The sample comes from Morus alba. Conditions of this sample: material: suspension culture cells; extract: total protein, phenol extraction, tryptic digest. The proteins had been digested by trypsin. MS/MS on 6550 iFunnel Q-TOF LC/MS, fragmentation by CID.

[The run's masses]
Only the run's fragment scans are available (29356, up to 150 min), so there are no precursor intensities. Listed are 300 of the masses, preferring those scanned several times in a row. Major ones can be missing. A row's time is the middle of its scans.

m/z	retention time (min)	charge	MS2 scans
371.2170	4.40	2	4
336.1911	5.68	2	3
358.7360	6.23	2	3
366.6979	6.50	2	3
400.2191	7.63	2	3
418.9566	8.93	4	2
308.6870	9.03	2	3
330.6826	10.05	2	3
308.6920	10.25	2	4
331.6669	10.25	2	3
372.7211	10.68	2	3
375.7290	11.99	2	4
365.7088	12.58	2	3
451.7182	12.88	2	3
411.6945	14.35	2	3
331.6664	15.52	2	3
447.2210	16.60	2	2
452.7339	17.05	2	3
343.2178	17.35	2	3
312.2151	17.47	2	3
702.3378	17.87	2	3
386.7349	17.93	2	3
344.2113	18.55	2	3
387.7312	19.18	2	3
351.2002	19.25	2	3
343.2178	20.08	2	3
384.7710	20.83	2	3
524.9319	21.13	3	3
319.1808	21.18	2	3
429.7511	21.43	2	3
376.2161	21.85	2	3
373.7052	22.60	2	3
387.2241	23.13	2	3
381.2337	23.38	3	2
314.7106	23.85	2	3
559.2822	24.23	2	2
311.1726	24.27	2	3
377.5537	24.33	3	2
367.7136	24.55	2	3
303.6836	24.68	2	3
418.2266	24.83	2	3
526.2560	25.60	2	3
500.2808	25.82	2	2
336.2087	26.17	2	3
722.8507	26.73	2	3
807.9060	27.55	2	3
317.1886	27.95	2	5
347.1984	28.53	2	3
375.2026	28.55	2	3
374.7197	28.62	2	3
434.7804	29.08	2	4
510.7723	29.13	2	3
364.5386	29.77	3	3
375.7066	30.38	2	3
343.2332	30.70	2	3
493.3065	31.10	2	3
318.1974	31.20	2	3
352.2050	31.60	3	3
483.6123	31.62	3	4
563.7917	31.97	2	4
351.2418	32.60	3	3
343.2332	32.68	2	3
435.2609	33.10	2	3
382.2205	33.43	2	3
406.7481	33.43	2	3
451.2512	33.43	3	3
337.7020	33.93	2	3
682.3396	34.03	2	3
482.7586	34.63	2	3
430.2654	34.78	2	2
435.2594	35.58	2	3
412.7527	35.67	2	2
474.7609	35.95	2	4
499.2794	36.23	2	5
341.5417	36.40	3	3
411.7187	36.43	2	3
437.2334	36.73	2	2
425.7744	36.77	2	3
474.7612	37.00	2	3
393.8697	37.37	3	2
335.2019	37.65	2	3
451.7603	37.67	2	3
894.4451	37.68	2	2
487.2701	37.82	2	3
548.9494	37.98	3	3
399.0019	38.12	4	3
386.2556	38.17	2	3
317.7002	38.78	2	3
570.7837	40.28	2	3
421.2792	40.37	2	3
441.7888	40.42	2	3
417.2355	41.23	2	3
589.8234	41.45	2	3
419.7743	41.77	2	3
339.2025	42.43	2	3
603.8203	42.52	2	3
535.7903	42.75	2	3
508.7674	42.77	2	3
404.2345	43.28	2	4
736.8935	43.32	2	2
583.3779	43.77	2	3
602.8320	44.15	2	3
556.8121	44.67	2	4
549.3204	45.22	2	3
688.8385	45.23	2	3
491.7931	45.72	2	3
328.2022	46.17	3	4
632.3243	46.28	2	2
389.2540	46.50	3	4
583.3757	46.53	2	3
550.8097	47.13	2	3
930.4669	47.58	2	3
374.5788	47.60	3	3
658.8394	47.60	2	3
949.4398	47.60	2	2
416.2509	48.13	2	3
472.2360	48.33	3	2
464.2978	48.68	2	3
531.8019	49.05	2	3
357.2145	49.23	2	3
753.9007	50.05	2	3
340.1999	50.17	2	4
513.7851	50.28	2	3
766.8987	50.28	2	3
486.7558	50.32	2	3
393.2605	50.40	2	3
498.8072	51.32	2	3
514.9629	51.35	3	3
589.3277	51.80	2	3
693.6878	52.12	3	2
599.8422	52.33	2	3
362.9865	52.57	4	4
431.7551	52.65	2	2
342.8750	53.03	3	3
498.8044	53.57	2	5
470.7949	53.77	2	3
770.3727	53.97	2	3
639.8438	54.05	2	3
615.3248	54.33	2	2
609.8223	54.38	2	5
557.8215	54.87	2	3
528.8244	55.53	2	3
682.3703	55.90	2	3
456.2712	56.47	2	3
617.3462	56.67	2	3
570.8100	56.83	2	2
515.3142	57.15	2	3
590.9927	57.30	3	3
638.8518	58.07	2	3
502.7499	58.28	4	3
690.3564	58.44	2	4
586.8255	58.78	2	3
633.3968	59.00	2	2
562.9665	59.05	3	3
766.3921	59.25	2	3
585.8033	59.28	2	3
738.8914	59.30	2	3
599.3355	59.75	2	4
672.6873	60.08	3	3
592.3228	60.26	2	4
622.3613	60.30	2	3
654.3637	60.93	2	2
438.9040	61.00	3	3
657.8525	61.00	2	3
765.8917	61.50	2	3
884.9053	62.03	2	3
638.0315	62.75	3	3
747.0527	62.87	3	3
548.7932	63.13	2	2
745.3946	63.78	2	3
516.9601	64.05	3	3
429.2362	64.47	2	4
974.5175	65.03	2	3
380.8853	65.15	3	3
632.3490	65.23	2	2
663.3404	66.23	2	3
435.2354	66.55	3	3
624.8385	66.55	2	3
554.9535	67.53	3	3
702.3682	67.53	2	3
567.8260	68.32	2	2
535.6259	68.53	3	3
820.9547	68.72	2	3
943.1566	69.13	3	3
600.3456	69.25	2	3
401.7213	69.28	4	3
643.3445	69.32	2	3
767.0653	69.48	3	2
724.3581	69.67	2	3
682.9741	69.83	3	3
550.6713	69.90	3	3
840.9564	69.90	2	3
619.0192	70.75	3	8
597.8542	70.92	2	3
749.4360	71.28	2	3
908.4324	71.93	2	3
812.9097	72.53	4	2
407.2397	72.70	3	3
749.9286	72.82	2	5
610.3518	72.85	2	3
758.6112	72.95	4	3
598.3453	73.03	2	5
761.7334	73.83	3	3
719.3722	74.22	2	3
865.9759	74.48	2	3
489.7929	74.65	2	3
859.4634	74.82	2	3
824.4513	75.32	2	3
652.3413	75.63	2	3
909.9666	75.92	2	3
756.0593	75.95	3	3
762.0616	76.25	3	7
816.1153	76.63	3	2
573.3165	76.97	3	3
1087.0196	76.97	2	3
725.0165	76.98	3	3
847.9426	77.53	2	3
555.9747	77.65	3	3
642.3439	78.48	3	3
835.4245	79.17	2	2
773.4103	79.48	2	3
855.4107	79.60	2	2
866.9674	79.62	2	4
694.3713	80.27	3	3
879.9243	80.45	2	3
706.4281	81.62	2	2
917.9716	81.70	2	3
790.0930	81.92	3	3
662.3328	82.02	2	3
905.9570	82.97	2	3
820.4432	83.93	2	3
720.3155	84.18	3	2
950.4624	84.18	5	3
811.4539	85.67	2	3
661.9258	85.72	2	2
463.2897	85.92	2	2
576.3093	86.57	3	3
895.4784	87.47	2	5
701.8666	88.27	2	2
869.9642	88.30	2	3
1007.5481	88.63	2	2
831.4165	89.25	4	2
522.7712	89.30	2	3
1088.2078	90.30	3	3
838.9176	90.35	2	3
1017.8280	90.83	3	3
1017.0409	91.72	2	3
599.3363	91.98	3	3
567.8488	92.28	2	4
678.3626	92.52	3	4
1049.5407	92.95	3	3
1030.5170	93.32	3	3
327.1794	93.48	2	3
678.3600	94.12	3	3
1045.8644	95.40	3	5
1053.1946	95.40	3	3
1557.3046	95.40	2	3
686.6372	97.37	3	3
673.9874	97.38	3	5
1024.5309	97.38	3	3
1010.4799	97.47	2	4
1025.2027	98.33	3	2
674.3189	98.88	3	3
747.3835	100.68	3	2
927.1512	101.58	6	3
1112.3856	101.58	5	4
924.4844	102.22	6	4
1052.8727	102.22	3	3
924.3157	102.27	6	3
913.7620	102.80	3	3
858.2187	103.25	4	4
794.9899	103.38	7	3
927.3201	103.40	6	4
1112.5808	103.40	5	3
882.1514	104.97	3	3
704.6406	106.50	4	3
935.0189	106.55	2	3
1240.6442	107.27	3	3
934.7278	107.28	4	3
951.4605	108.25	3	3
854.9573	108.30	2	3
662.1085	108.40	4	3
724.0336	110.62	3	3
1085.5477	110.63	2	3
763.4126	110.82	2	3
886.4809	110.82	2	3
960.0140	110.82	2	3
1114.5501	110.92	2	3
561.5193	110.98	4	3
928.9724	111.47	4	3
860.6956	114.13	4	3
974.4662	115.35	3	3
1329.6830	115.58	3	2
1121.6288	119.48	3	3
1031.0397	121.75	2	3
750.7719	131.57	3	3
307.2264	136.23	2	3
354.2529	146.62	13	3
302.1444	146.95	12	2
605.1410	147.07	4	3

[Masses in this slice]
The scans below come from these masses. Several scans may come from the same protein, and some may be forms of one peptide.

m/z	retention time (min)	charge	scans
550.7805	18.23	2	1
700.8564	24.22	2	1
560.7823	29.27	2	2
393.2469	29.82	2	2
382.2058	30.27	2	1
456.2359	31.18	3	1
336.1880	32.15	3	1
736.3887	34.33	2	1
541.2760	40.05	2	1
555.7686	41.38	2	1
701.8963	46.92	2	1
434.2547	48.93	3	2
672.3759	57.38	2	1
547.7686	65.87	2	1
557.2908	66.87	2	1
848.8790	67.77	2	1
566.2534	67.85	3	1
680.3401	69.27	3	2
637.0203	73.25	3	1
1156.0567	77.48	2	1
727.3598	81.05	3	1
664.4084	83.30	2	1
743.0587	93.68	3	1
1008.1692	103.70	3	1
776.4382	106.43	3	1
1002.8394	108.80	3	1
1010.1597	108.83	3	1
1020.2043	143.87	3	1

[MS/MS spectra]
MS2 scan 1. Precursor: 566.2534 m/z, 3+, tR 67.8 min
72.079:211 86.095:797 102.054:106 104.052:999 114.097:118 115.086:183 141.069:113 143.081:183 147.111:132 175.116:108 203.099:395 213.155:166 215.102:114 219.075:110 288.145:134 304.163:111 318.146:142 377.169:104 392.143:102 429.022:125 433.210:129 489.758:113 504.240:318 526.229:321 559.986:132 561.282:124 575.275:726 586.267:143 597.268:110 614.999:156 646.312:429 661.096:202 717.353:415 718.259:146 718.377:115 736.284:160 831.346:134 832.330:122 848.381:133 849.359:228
Call: TENFDELMAAAAEER
Confidence in the match: confident, 99%
Fragment ions: 175.12 [y1]; 304.16 [y2]; 433.21 [y3]; 504.24 [y4]; 575.28 [y5]; 288.15 [y5^2]; 646.31 [y6]; 717.35 [y7]; 848.38 [y8]; 736.28 [b6]; 849.36 [b7]; 718.26 [b6-H2O]; 831.35 [b7-H2O]; 832.33 [b7-NH3]; 203.10 [a2]; 115.09 [internal AA-CO]; 143.08 [internal AA]; 392.14 [internal FDE]; 86.10 [L/I immonium]; 102.05 [E immonium]; 104.05 [M immonium]

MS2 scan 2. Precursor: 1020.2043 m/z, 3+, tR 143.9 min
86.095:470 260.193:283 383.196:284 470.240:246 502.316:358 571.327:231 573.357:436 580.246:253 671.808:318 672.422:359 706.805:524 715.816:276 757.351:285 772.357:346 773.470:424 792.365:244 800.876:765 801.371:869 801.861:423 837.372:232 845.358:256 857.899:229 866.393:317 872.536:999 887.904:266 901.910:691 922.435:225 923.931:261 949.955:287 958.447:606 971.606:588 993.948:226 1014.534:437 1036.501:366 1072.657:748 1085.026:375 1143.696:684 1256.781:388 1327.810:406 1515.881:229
Call: YMQQHNEVELSALGMAIATVVTVAEILK
Confidence in the match: confident, 99%
Fragment ions: 260.19 [y2]; 502.32 [y4]; 573.36 [y5]; 672.42 [y6]; 773.47 [y7]; 872.54 [y8]; 971.61 [y9]; 1072.66 [y10]; 1143.70 [y11]; 1256.78 [y12]; 1327.81 [y13]; 1515.88 [y15]; 580.25 [b9^2]; 715.82 [b12^2]; 772.36 [b13^2]; 800.88 [b14^2]; 866.39 [b15^2]; 901.91 [b16^2]; 958.45 [b17^2]; 993.95 [b18^2]; 706.81 [b12-H2O^2]; 792.37 [b14-NH3^2]; 949.96 [b17-NH3^2]; 1085.03 [b20-H2O^2]; 1014.53 [prec-NH3^3]; 86.10 [L/I immonium]; 801.37 [b14^2 iso1]

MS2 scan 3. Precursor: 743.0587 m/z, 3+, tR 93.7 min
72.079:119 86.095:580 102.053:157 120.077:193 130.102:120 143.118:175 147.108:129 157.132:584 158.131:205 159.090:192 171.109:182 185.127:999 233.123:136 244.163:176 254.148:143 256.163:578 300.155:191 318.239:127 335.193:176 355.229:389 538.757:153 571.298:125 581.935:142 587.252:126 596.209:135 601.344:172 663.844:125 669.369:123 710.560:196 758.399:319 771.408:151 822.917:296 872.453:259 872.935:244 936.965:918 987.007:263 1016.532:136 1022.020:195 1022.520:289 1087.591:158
Call: AIAVEVEDAELAFVTSVAHGAK
Confidence in the match: fairly confident, 90%
Fragment ions: 669.37 [y7]; 335.19 [y7^2]; 1016.53 [y10]; 1087.59 [y11]; 758.40 [y15^2]; 822.92 [y16^2]; 872.45 [y17^2]; 936.97 [y18^2]; 1022.02 [y20^2]; 185.13 [b2]; 256.16 [b3]; 355.23 [b4]; 157.13 [a2]; 300.16 [internal AVE]; 72.08 [V immonium]; 86.10 [L/I immonium]; 1022.52 [y20^2 iso1]

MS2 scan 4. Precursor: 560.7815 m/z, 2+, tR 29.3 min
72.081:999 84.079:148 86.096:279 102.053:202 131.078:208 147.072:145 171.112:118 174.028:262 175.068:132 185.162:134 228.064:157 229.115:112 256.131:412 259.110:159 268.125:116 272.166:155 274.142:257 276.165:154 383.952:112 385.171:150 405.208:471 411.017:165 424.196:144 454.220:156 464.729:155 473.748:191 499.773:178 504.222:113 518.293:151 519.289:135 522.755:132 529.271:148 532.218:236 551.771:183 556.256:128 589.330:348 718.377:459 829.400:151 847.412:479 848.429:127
Call: SSVEEAIETR
Confidence in the match: confident, 99%
Fragment ions: 276.17 [y2]; 405.21 [y3]; 518.29 [y4]; 589.33 [y5]; 718.38 [y6]; 847.41 [y7]; 473.75 [y8^2]; 274.14 [b3]; 532.22 [b5]; 829.40 [y7-H2O]; 256.13 [b3-H2O]; 385.17 [b4-H2O]; 551.77 [prec-H2O^2]; 72.08 [V immonium]; 86.10 [L/I immonium]

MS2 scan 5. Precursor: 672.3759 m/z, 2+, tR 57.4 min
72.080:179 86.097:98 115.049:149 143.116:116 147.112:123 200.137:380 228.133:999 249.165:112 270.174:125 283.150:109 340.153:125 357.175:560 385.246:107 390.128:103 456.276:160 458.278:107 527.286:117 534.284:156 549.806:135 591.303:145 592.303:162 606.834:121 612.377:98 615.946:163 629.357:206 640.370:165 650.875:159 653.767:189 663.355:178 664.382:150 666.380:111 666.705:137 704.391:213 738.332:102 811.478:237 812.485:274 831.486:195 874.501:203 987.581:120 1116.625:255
Call: NIEIGIIGTDK(carb)K
Confidence in the match: fairly confident, 85%
Alternatives: another sequence or form [doubtful, 15%]
Fragment ions: 147.11 [y1]; 534.28 [y4]; 591.30 [y5]; 704.39 [y6]; 874.50 [y8]; 987.58 [y9]; 1116.63 [y10]; 228.13 [b2]; 357.18 [b3]; 527.29 [b5]; 640.37 [b6]; 549.81 [y10-H2O^2]; 606.83 [y11-NH3^2]; 340.15 [b3-NH3]; 200.14 [a2]; 385.25 [internal IIGT]; 86.10 [L/I immonium]

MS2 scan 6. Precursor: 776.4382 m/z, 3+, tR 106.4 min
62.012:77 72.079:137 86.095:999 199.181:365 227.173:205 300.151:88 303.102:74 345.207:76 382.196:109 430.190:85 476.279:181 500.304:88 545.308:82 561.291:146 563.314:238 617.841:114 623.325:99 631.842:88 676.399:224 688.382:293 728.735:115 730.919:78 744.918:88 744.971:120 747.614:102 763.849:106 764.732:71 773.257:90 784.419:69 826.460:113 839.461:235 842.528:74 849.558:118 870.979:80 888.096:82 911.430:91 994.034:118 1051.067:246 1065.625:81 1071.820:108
Call: LLNDSLQDHLLLLYLSSITR
Confidence in the match: fairly confident, 90%
Fragment ions: 476.28 [y4]; 563.31 [y5]; 676.40 [y6]; 839.46 [y7]; 1065.63 [y9]; 994.03 [y17^2]; 1051.07 [y18^2]; 227.17 [b2]; 784.42 [b7]; 631.84 [b11^2]; 688.38 [b12^2]; 744.92 [b13^2]; 826.46 [b14^2]; 545.31 [y5-H2O]; 623.33 [b11-NH3^2]; 199.18 [a2]; 430.19 [internal LNDS]; 86.10 [L/I immonium]

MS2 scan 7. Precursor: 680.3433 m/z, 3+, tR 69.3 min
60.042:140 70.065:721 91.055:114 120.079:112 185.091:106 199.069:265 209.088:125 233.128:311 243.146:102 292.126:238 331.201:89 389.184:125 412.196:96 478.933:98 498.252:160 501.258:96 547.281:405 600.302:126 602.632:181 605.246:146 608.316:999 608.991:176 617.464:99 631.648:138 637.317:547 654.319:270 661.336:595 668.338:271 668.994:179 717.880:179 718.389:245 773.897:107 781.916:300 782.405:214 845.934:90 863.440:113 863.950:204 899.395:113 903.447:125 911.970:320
Call: (ac)-SSPYQILDNRPLDHWR
Confidence in the match: fairly confident, 90%
Fragment ions: 498.25 [y3]; 547.28 [y8^2]; 661.34 [y10^2]; 717.88 [y11^2]; 781.92 [y12^2]; 863.44 [y13^2]; 911.97 [y14^2]; 608.32 [y14^3]; 605.25 [b5]; 903.45 [y14-NH3^2]; 199.07 [b2-H2O]; 70.07 [P immonium]; 863.95 [y13^2 iso1]

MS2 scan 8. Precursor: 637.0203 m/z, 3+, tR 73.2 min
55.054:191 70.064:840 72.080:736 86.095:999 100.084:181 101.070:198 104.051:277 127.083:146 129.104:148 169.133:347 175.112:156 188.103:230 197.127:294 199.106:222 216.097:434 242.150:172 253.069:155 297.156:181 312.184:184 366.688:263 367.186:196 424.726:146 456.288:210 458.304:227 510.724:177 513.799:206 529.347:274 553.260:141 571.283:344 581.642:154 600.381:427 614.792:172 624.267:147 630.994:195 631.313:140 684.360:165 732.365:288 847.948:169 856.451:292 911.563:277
Call: NTVNAALQADPTLAAGLIR
Confidence in the match: fairly confident, 90%
Fragment ions: 458.30 [y4]; 529.35 [y5]; 600.38 [y6]; 911.56 [y9]; 456.29 [y9^2]; 513.80 [y10^2]; 216.10 [b2]; 571.28 [b6]; 684.36 [b7]; 297.16 [b3-H2O]; 188.10 [a2]; 199.11 [internal PT]; 242.15 [internal LQ]; 70.06 [P immonium]; 72.08 [V immonium]; 86.10 [L/I immonium]; 101.07 [Q immonium]

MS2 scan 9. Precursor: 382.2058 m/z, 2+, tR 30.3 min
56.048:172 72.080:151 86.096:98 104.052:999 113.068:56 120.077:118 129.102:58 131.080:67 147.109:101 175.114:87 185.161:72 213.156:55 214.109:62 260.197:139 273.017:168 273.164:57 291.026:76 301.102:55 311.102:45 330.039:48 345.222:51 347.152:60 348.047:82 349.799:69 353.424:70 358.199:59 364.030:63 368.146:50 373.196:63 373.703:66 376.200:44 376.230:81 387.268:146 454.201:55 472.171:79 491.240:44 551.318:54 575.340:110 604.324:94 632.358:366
Call: MGSLDIK
Confidence in the match: fairly confident, 95%
Fragment ions: 260.20 [y2]; 575.34 [y5]; 632.36 [y6]; 129.10 [y1-H2O]; 358.20 [y3-NH3]; 373.20 [prec-H2O^2]; 86.10 [L/I immonium]; 104.05 [M immonium]

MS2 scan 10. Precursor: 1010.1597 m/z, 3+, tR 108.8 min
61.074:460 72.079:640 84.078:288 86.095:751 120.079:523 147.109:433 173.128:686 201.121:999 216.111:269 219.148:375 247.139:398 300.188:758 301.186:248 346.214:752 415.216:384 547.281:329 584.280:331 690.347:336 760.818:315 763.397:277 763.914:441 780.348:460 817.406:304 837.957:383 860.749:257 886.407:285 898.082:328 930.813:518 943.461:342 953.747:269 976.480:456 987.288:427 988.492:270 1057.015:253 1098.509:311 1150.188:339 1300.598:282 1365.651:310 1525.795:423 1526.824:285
Call: TVVMQSTIGDLIDPAGWAEWDKDFALK with a sodium ion in place of a proton (+21.982 Da) (unlocalised)
Confidence in the match: tentative, 40%
Alternatives: another sequence or form [tentative, 60%]
Fragment ions: 817.41 [y14^2]; 943.46 [y25^3]; 976.48 [y26^3]; 201.12 [b2]; 300.19 [b3]; 173.13 [a2]; 72.08 [V immonium]; 86.10 [L/I immonium]; 120.08 [F immonium]

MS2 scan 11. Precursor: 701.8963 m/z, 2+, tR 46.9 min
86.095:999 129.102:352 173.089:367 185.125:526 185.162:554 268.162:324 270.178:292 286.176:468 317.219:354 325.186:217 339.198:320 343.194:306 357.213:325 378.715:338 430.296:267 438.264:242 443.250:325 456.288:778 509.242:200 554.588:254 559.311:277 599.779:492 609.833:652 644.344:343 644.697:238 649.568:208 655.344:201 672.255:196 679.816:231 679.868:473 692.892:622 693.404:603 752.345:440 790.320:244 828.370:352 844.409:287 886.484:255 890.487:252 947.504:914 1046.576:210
Call: ALTAVGSGQTSLGIK
Confidence in the match: confident, 99%
Fragment ions: 317.22 [y3]; 430.30 [y4]; 890.49 [y9]; 947.50 [y10]; 1046.58 [y11]; 559.31 [y12^2]; 609.83 [y13^2]; 185.13 [b2]; 286.18 [b3]; 357.21 [b4]; 456.29 [b5]; 129.10 [y1-H2O]; 268.16 [b3-H2O]; 339.20 [b4-H2O]; 438.26 [b5-H2O]; 692.89 [prec-H2O^2]; 173.09 [internal TA]; 86.10 [L/I immonium]

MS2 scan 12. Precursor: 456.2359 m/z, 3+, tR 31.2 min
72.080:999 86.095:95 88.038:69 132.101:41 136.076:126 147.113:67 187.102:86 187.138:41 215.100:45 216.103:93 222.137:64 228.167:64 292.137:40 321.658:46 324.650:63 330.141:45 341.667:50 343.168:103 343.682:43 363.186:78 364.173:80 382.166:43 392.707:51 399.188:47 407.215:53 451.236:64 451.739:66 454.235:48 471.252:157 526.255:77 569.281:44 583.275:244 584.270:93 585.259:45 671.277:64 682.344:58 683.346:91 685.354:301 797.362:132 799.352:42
Call: KNDIVDVGYSEK
Confidence in the match: confident, 99%
Fragment ions: 147.11 [y1]; 363.19 [y3]; 526.26 [y4]; 583.28 [y5]; 292.14 [y5^2]; 682.34 [y6]; 341.67 [y6^2]; 797.36 [y7]; 399.19 [y7^2]; 471.25 [b4]; 685.35 [b6]; 392.71 [b7^2]; 454.24 [b4-NH3]; 72.08 [V immonium]; 86.10 [L/I immonium]; 88.04 [D immonium]; 136.08 [Y immonium]

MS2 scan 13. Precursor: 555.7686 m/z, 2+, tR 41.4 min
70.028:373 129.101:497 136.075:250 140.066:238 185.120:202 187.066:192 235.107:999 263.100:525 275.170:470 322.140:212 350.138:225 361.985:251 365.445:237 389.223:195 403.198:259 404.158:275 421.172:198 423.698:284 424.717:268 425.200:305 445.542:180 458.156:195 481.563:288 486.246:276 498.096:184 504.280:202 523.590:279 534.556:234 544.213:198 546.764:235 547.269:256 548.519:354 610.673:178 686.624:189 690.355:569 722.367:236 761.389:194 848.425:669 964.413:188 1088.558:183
Call: DFSAANMVGAK
Confidence in the match: confident, 98%
Fragment ions: 275.17 [y3]; 690.36 [y7]; 761.39 [y8]; 848.43 [y9]; 424.72 [y9^2]; 263.10 [b2]; 350.14 [b3]; 421.17 [b4]; 964.41 [b10]; 129.10 [y1-H2O]; 235.11 [a2]; 322.14 [a3]; 546.76 [prec-H2O^2]; 547.27 [prec-H2O^2 iso1]

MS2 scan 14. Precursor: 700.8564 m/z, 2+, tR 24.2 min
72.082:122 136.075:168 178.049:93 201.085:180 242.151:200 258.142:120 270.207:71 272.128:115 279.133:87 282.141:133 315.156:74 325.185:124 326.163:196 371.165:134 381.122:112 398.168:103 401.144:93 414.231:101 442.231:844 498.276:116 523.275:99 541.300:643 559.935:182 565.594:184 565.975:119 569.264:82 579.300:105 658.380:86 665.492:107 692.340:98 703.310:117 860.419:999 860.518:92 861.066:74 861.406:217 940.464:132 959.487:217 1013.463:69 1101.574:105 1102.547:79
Call: no confident match

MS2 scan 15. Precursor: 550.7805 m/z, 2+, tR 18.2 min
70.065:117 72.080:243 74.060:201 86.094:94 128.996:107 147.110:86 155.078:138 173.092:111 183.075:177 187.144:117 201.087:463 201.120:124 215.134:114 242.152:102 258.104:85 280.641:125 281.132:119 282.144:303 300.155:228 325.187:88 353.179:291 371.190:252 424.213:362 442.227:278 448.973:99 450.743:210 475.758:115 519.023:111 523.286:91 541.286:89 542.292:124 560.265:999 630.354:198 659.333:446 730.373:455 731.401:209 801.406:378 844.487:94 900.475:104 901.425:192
Call: EAVAAVPDNSK
Confidence in the match: confident, 99%
Fragment ions: 147.11 [y1]; 560.27 [y5]; 280.64 [y5^2]; 659.33 [y6]; 730.37 [y7]; 801.41 [y8]; 900.48 [y9]; 450.74 [y9^2]; 201.09 [b2]; 300.16 [b3]; 371.19 [b4]; 442.23 [b5]; 183.08 [b2-H2O]; 282.14 [b3-H2O]; 353.18 [b4-H2O]; 424.21 [b5-H2O]; 523.29 [b6-H2O]; 173.09 [a2]; 70.07 [P immonium]; 72.08 [V immonium]

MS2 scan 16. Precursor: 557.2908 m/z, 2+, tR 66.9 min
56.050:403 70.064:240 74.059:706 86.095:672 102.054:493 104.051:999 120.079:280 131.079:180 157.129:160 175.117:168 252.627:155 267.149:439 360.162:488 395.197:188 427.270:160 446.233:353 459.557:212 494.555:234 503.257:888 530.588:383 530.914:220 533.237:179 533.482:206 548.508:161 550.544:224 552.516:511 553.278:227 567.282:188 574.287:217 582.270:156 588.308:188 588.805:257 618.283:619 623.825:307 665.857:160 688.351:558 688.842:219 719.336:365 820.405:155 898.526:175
Call: unassigned

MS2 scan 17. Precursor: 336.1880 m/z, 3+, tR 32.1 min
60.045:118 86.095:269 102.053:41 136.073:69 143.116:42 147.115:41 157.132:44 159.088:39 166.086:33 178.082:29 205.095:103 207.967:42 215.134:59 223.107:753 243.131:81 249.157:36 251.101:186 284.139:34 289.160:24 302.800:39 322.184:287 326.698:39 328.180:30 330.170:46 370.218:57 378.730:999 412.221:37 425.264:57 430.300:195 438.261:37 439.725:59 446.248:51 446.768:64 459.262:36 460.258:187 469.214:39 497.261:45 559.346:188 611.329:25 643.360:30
Call: SYLGRPWK
Confidence in the match: fairly confident, 95%
Fragment ions: 147.12 [y1]; 643.36 [y5]; 322.18 [y5^2]; 378.73 [y6^2]; 460.26 [y7^2]; 251.10 [b2]; 289.16 [b5^2]; 370.22 [y6-NH3^2]; 60.05 [a1]; 223.11 [a2]; 284.14 [internal PW]; 497.26 [internal GRPW]; 86.10 [L/I immonium]; 136.07 [Y immonium]

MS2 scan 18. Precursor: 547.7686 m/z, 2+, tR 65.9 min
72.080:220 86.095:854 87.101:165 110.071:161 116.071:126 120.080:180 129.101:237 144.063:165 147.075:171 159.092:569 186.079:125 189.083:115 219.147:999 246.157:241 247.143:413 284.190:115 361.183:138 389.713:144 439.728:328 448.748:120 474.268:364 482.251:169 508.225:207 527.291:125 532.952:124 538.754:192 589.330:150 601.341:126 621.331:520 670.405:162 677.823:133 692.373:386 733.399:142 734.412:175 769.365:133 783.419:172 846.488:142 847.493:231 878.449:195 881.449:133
Call: DTWAFLDAR
Confidence in the match: confident, 99%
Fragment ions: 246.16 [y2]; 361.18 [y3]; 474.27 [y4]; 621.33 [y5]; 692.37 [y6]; 878.45 [y7]; 439.73 [y7^2]; 538.75 [prec-H2O^2]; 86.10 [L/I immonium]; 120.08 [F immonium]; 159.09 [W immonium]

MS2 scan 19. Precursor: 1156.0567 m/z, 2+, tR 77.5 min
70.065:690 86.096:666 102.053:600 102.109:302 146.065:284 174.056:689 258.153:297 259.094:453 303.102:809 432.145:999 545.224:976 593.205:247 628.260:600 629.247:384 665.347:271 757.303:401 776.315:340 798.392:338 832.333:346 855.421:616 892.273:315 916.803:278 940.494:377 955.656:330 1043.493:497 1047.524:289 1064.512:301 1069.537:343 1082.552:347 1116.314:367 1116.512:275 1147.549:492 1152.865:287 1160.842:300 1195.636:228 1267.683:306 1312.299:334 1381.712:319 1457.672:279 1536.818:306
Call: (ac)-MEEITEGVNAINIGSGDTYKK
Confidence in the match: confident, 99%
Fragment ions: 798.39 [y7]; 855.42 [y8]; 1082.55 [y10]; 1195.64 [y11]; 1536.82 [y15]; 940.49 [y18^2]; 1069.54 [y20^2]; 174.06 [b1]; 303.10 [b2]; 432.15 [b3]; 545.22 [b4]; 832.33 [b7]; 628.26 [b5-H2O]; 757.30 [b6-H2O]; 146.07 [a1]; 1147.55 [prec-NH3^2]; 259.09 [internal EE]; 86.10 [L/I immonium]

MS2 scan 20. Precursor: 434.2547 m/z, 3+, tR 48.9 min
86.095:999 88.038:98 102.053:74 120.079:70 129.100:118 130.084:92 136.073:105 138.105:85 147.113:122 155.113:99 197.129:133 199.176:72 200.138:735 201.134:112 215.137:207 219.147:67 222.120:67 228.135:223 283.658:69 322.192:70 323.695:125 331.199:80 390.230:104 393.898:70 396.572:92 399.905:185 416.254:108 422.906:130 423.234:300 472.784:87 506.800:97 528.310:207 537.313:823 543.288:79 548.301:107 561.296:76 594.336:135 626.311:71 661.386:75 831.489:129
Compared with scan 5, this peptide measures about 42.99 Da lighter. Recurring here: that scan's b2 and y1. Shifted by that mass: scan 5's y5 to 548.30, y6 to 661.39, y8 to 831.49.
Call: NIEIGIIGTDKK
Confidence in the match: confident, 99%
Fragment ions: 147.11 [y1]; 138.11 [y2^2]; 390.23 [y3]; 548.30 [y5]; 661.39 [y6]; 331.20 [y6^2]; 831.49 [y8]; 416.25 [y8^2]; 472.78 [y9^2]; 537.31 [y10^2]; 228.14 [b2]; 129.10 [y1-H2O]; 130.08 [y1-NH3]; 322.19 [y6-H2O^2]; 528.31 [y10-H2O^2]; 200.14 [a2]; 86.10 [L/I immonium]; 88.04 [D immonium]

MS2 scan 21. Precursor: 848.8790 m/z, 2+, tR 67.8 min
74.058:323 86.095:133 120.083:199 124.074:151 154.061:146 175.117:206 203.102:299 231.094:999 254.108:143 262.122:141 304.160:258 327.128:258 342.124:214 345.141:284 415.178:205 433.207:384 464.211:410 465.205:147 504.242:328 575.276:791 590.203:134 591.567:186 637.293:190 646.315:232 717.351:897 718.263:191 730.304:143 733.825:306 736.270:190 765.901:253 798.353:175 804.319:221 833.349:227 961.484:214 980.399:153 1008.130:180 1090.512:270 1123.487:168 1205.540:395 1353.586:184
Same neutral mass as scan 1, at another charge and at about the same time. Recurring here: scan 1's b6, y1, y2, y3, y4, y5, y6 and y7.
Call: TENFDELMAAAAEER
Confidence in the match: confident, 99%
Fragment ions: 175.12 [y1]; 304.16 [y2]; 433.21 [y3]; 504.24 [y4]; 575.28 [y5]; 646.32 [y6]; 717.35 [y7]; 961.48 [y9]; 1090.51 [y10]; 1205.54 [y11]; 733.83 [y13^2]; 798.35 [y14^2]; 231.09 [b2]; 345.14 [b3]; 736.27 [b6]; 980.40 [b8]; 327.13 [b3-H2O]; 590.20 [b5-NH3]; 718.26 [b6-H2O]; 203.10 [a2]; 86.10 [L/I immonium]; 120.08 [F immonium]

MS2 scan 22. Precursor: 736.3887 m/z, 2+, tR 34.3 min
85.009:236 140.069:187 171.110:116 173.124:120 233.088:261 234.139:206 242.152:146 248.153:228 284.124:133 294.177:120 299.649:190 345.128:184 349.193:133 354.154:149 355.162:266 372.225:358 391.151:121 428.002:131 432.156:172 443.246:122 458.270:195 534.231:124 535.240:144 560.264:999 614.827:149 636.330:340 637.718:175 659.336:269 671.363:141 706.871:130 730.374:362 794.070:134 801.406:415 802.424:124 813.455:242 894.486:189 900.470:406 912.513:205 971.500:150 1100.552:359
Relative to scan 15, the neutral mass is about 371.22 Da heavier. The peaks in common include scan 15's y5, y6, y7, y8 and y9. Shifted by that mass: that scan's b3 to 671.36 (b6 here), b5 to 813.46 (b8 here).
Call: TVK(carb)EAVAAVPDNSK
Confidence in the match: fairly confident, 85%
Alternatives: (carb)-TVKEAVAAVPDNSK [doubtful, 5%]
Localization is not certain.
Fragment ions for the first candidate: 234.14 [y2]; 560.26 [y5]; 659.34 [y6]; 730.37 [y7]; 801.41 [y8]; 900.47 [y9]; 971.50 [y10]; 1100.55 [y11]; 636.33 [y12^2]; 372.23 [b3]; 671.36 [b6]; 813.46 [b8]; 912.51 [b9]; 894.49 [b9-H2O]; 171.11 [internal AV]

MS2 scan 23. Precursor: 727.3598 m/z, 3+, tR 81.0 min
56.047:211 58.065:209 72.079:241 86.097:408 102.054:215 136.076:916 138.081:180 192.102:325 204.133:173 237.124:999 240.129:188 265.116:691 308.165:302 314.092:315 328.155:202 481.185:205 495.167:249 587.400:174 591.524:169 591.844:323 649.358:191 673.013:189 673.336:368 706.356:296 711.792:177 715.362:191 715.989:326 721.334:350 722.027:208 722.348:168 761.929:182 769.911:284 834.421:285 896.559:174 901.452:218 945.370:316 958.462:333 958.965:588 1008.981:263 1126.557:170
Call: YTDDM(ox)ELDDAVHTAILTLK
Confidence in the match: fairly confident, 90%
Fragment ions: 587.40 [y5]; 896.56 [y8]; 769.91 [y14^2]; 958.46 [y17^2]; 1008.98 [y18^2]; 265.12 [b2]; 495.17 [b4]; 834.42 [y15-H2O^2]; 237.12 [a2]; 721.33 [prec-H2O^3]; 72.08 [V immonium]; 86.10 [L/I immonium]; 102.05 [E immonium]; 136.08 [Y immonium]; 958.97 [y17^2 iso1]

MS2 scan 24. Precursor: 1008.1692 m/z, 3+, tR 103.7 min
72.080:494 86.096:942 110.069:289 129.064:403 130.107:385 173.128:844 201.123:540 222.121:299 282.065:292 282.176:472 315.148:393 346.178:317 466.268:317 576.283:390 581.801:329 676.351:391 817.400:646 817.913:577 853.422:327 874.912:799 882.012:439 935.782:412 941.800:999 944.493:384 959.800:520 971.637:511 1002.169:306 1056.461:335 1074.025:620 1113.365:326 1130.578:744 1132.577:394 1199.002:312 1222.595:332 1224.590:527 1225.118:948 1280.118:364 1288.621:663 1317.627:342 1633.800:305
Call: TVVM(ox)QSTIGDLIDPAGWAEWDKDFALK
Confidence in the match: fairly confident, 90%
Fragment ions: 576.28 [y9^2]; 1222.60 [y10]; 1633.80 [y14]; 817.40 [y14^2]; 874.91 [y15^2]; 1074.03 [y19^2]; 1130.58 [y20^2]; 1224.59 [y22^2]; 1288.62 [y23^2]; 201.12 [b2]; 1280.12 [y23-NH3^2]; 282.18 [b3-H2O]; 173.13 [a2]; 1002.17 [prec-H2O^3]; 129.06 [internal AG]; 346.18 [internal VVM(ox)]; 72.08 [V immonium]; 86.10 [L/I immonium]

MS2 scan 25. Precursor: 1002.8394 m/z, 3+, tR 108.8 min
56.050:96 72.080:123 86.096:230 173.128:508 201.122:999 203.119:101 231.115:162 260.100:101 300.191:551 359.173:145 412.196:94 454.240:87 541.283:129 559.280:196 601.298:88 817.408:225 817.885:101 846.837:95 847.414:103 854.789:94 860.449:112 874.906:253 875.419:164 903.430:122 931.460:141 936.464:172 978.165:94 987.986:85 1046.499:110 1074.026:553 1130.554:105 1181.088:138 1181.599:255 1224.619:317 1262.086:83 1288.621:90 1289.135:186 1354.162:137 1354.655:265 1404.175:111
Against scan 24, the neutral mass is about 15.99 Da lighter. Shared peaks include scan 24's b2, y14^2, y15^2, y19^2, y20^2 and y23^2.
Call: TVVMQSTIGDLIDPAGWAEWDKDFALK
Confidence in the match: fairly confident, 90%
Fragment ions: 817.41 [y14^2]; 874.91 [y15^2]; 931.46 [y16^2]; 987.99 [y17^2]; 1074.03 [y19^2]; 1130.55 [y20^2]; 1181.09 [y21^2]; 1224.62 [y22^2]; 1288.62 [y23^2]; 1354.16 [y24^2]; 201.12 [b2]; 300.19 [b3]; 559.28 [b5]; 860.45 [b8]; 541.28 [b5-H2O]; 173.13 [a2]; 203.12 [internal VM-CO]; 231.12 [internal VM]; 359.17 [internal VMQ]; 412.20 [internal PAGW]; 72.08 [V immonium]; 86.10 [L/I immonium]; 1181.60 [y21^2 iso1]; 1354.66 [y24^2 iso1]

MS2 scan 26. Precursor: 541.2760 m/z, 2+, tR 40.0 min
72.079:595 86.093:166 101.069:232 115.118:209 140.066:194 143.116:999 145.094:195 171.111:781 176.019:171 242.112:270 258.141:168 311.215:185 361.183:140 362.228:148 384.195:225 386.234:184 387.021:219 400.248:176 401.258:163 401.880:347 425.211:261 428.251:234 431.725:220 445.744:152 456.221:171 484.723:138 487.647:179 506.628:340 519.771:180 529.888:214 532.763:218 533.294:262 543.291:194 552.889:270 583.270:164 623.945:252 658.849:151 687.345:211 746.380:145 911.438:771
Call: AVSGLANMYR
Confidence in the match: fairly confident, 90%
Fragment ions: 583.27 [y4]; 384.20 [y6^2]; 911.44 [y8]; 456.22 [y8^2]; 171.11 [b2]; 258.14 [b3]; 428.25 [b5]; 143.12 [a2]; 532.76 [prec-NH3^2]; 72.08 [V immonium]; 86.09 [L/I immonium]

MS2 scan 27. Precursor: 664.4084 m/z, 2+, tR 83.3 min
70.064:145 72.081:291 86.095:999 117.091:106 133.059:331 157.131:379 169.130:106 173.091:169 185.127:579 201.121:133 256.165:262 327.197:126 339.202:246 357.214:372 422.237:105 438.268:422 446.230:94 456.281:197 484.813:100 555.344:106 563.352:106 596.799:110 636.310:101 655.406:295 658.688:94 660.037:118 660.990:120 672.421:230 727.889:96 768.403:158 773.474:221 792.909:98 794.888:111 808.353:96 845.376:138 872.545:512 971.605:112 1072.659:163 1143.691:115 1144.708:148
Against scan 2, the neutral mass is about 1730.79 Da lighter. Shared peaks include scan 2's y6, y7, y8, y9, y10 and y11.
Call: AIATVVTVAEILK
Confidence in the match: fairly confident, 90%
Fragment ions: 672.42 [y6]; 773.47 [y7]; 872.55 [y8]; 971.61 [y9]; 1072.66 [y10]; 1143.69 [y11]; 185.13 [b2]; 256.17 [b3]; 357.21 [b4]; 456.28 [b5]; 555.34 [b6]; 563.35 [y11-H2O^2]; 339.20 [b4-H2O]; 438.27 [b5-H2O]; 157.13 [a2]; 655.41 [prec-H2O^2]; 173.09 [internal AT]; 201.12 [internal TV]; 72.08 [V immonium]; 86.10 [L/I immonium]

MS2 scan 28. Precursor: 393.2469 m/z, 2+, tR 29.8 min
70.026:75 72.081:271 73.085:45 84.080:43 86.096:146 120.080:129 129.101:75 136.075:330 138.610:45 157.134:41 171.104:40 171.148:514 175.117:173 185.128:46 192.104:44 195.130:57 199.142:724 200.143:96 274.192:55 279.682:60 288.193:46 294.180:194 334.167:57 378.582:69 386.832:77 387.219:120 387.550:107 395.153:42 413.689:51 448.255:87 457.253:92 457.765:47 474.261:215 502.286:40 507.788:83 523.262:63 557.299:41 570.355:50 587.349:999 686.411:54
Call: VVIAEVR
Confidence in the match: confident, 99%
Fragment ions: 175.12 [y1]; 274.19 [y2]; 474.26 [y4]; 587.35 [y5]; 294.18 [y5^2]; 686.41 [y6]; 199.14 [b2]; 171.15 [a2]; 157.13 [internal IA-CO]; 185.13 [internal IA]; 72.08 [V immonium]; 86.10 [L/I immonium]; 73.09 [V immonium iso1]

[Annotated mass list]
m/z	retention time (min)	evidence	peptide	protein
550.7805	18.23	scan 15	EAVAAVPDNSK	Pectinesterase (W9S4J9)
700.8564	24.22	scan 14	unlabelled	-
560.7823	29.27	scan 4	SSVEEAIETR	Apoptotic chromatin condensation inducer in the nucleus (W9RB93)
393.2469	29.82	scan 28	VVIAEVR	4-hydroxyphenylpyruvate dioxygenase (W9QP32)
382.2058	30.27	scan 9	MGSLDIK	Peroxidase (W9RCB0)
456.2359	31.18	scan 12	KNDIVDVGYSEK	Apoptotic chromatin condensation inducer in the nucleus (W9RB93)
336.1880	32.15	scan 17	SYLGRPWK	Pectinesterase (W9S4J9)
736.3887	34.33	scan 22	TVK(carb)EAVAAVPDNSK (site uncertain)	Pectinesterase (W9S4J9)
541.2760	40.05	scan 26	AVSGLANMYR	Alpha-galactosidase (W9S1F6)
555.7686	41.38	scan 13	DFSAANMVGAK	Alpha-galactosidase (W9S1F6)
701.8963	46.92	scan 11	ALTAVGSGQTSLGIK	Proteasome subunit alpha type (W9R4F2)
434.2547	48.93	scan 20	NIEIGIIGTDKK	Proteasome subunit alpha type (W9R4F2)
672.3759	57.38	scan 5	NIEIGIIGTDK(carb)K	Proteasome subunit alpha type (W9R4F2)
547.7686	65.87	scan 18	DTWAFLDAR	Ubiquinone biosynthesis protein (W9RUP4)
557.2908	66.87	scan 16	unlabelled	-
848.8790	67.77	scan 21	TENFDELMAAAAEER	DNA/RNA-binding protein Alba-like domain-containing protein (W9QSY7)
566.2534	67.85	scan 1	TENFDELMAAAAEER	DNA/RNA-binding protein Alba-like domain-containing protein (W9QSY7)
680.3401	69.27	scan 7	(ac)-SSPYQILDNRPLDHWR	Apoptotic chromatin condensation inducer in the nucleus (W9RB93)
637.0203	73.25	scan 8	NTVNAALQADPTLAAGLIR	Peroxidase (W9RCB0)
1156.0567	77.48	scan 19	(ac)-MEEITEGVNAINIGSGDTYKK	DNA/RNA-binding protein Alba-like domain-containing protein (W9QSY7)
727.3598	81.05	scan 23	YTDDM(ox)ELDDAVHTAILTLK	Proteasome subunit alpha type (W9R4F2)
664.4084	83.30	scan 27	AIATVVTVAEILK	DNA/RNA-binding protein Alba-like domain-containing protein (W9QSY7)
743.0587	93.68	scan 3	AIAVEVEDAELAFVTSVAHGAK	4-hydroxyphenylpyruvate dioxygenase (W9QP32)
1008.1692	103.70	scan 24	TVVM(ox)QSTIGDLIDPAGWAEWDKDFALK	Pectinesterase (W9S4J9)
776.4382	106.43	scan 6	LLNDSLQDHLLLLYLSSITR	EIF3F/CSN6-like C-terminal domain-containing protein (W9QY95)
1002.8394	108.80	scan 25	TVVMQSTIGDLIDPAGWAEWDKDFALK	Pectinesterase (W9S4J9)
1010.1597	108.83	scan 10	TVVMQSTIGDLIDPAGWAEWDKDFALK with a sodium ion in place of a proton (+21.982 Da); the site is not settled (only a guess)	Pectinesterase (W9S4J9), if the peptide is right
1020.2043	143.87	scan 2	YMQQHNEVELSALGMAIATVVTVAEILK	DNA/RNA-binding protein Alba-like domain-containing protein (W9QSY7)

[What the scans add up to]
- Scans 1, 2, 19, 21 and 27: 4 peptides of DNA/RNA-binding protein Alba-like domain-containing protein (L484_022390, W9QSY7, Morus notabilis). These scans cover residues 1-21, 43-70 and 108-122 of its 131 residues.
- Scans 3 and 28: 2 peptides of 4-hydroxyphenylpyruvate dioxygenase (L484_020945, W9QP32, Morus notabilis). These scans cover residues 132-153 and 165-171 of its 437 residues.
- Scans 4, 7 and 12: 3 peptides of Apoptotic chromatin condensation inducer in the nucleus (L484_020120, W9RB93, Morus notabilis). These scans cover residues 2-17, 353-364 and 564-573 of its 713 residues.
- Scans 5, 11, 20 and 23: 3 peptides of Proteasome subunit alpha type (L484_009634, W9R4F2, Morus notabilis). These scans cover residues 25-39, 178-196 and 207-218 of its 238 residues.
- Scans 8 and 9: 2 peptides of Peroxidase (L484_013081, W9RCB0, Morus notabilis). These scans cover residues 74-92 and 325-331 of its 370 residues.
- Scans 13 and 26: 2 peptides of Alpha-galactosidase (L484_027674, W9S1F6, Morus notabilis). These scans cover residues 257-266 and 287-297 of its 616 residues.
- Scans 15, 17, 22, 24 and 25: 4 peptides of Pectinesterase (L484_012896, W9S4J9, Morus notabilis). These scans cover residues 254-267, 454-461 and 466-492 of its 552 residues. Scan 10 may belong here too.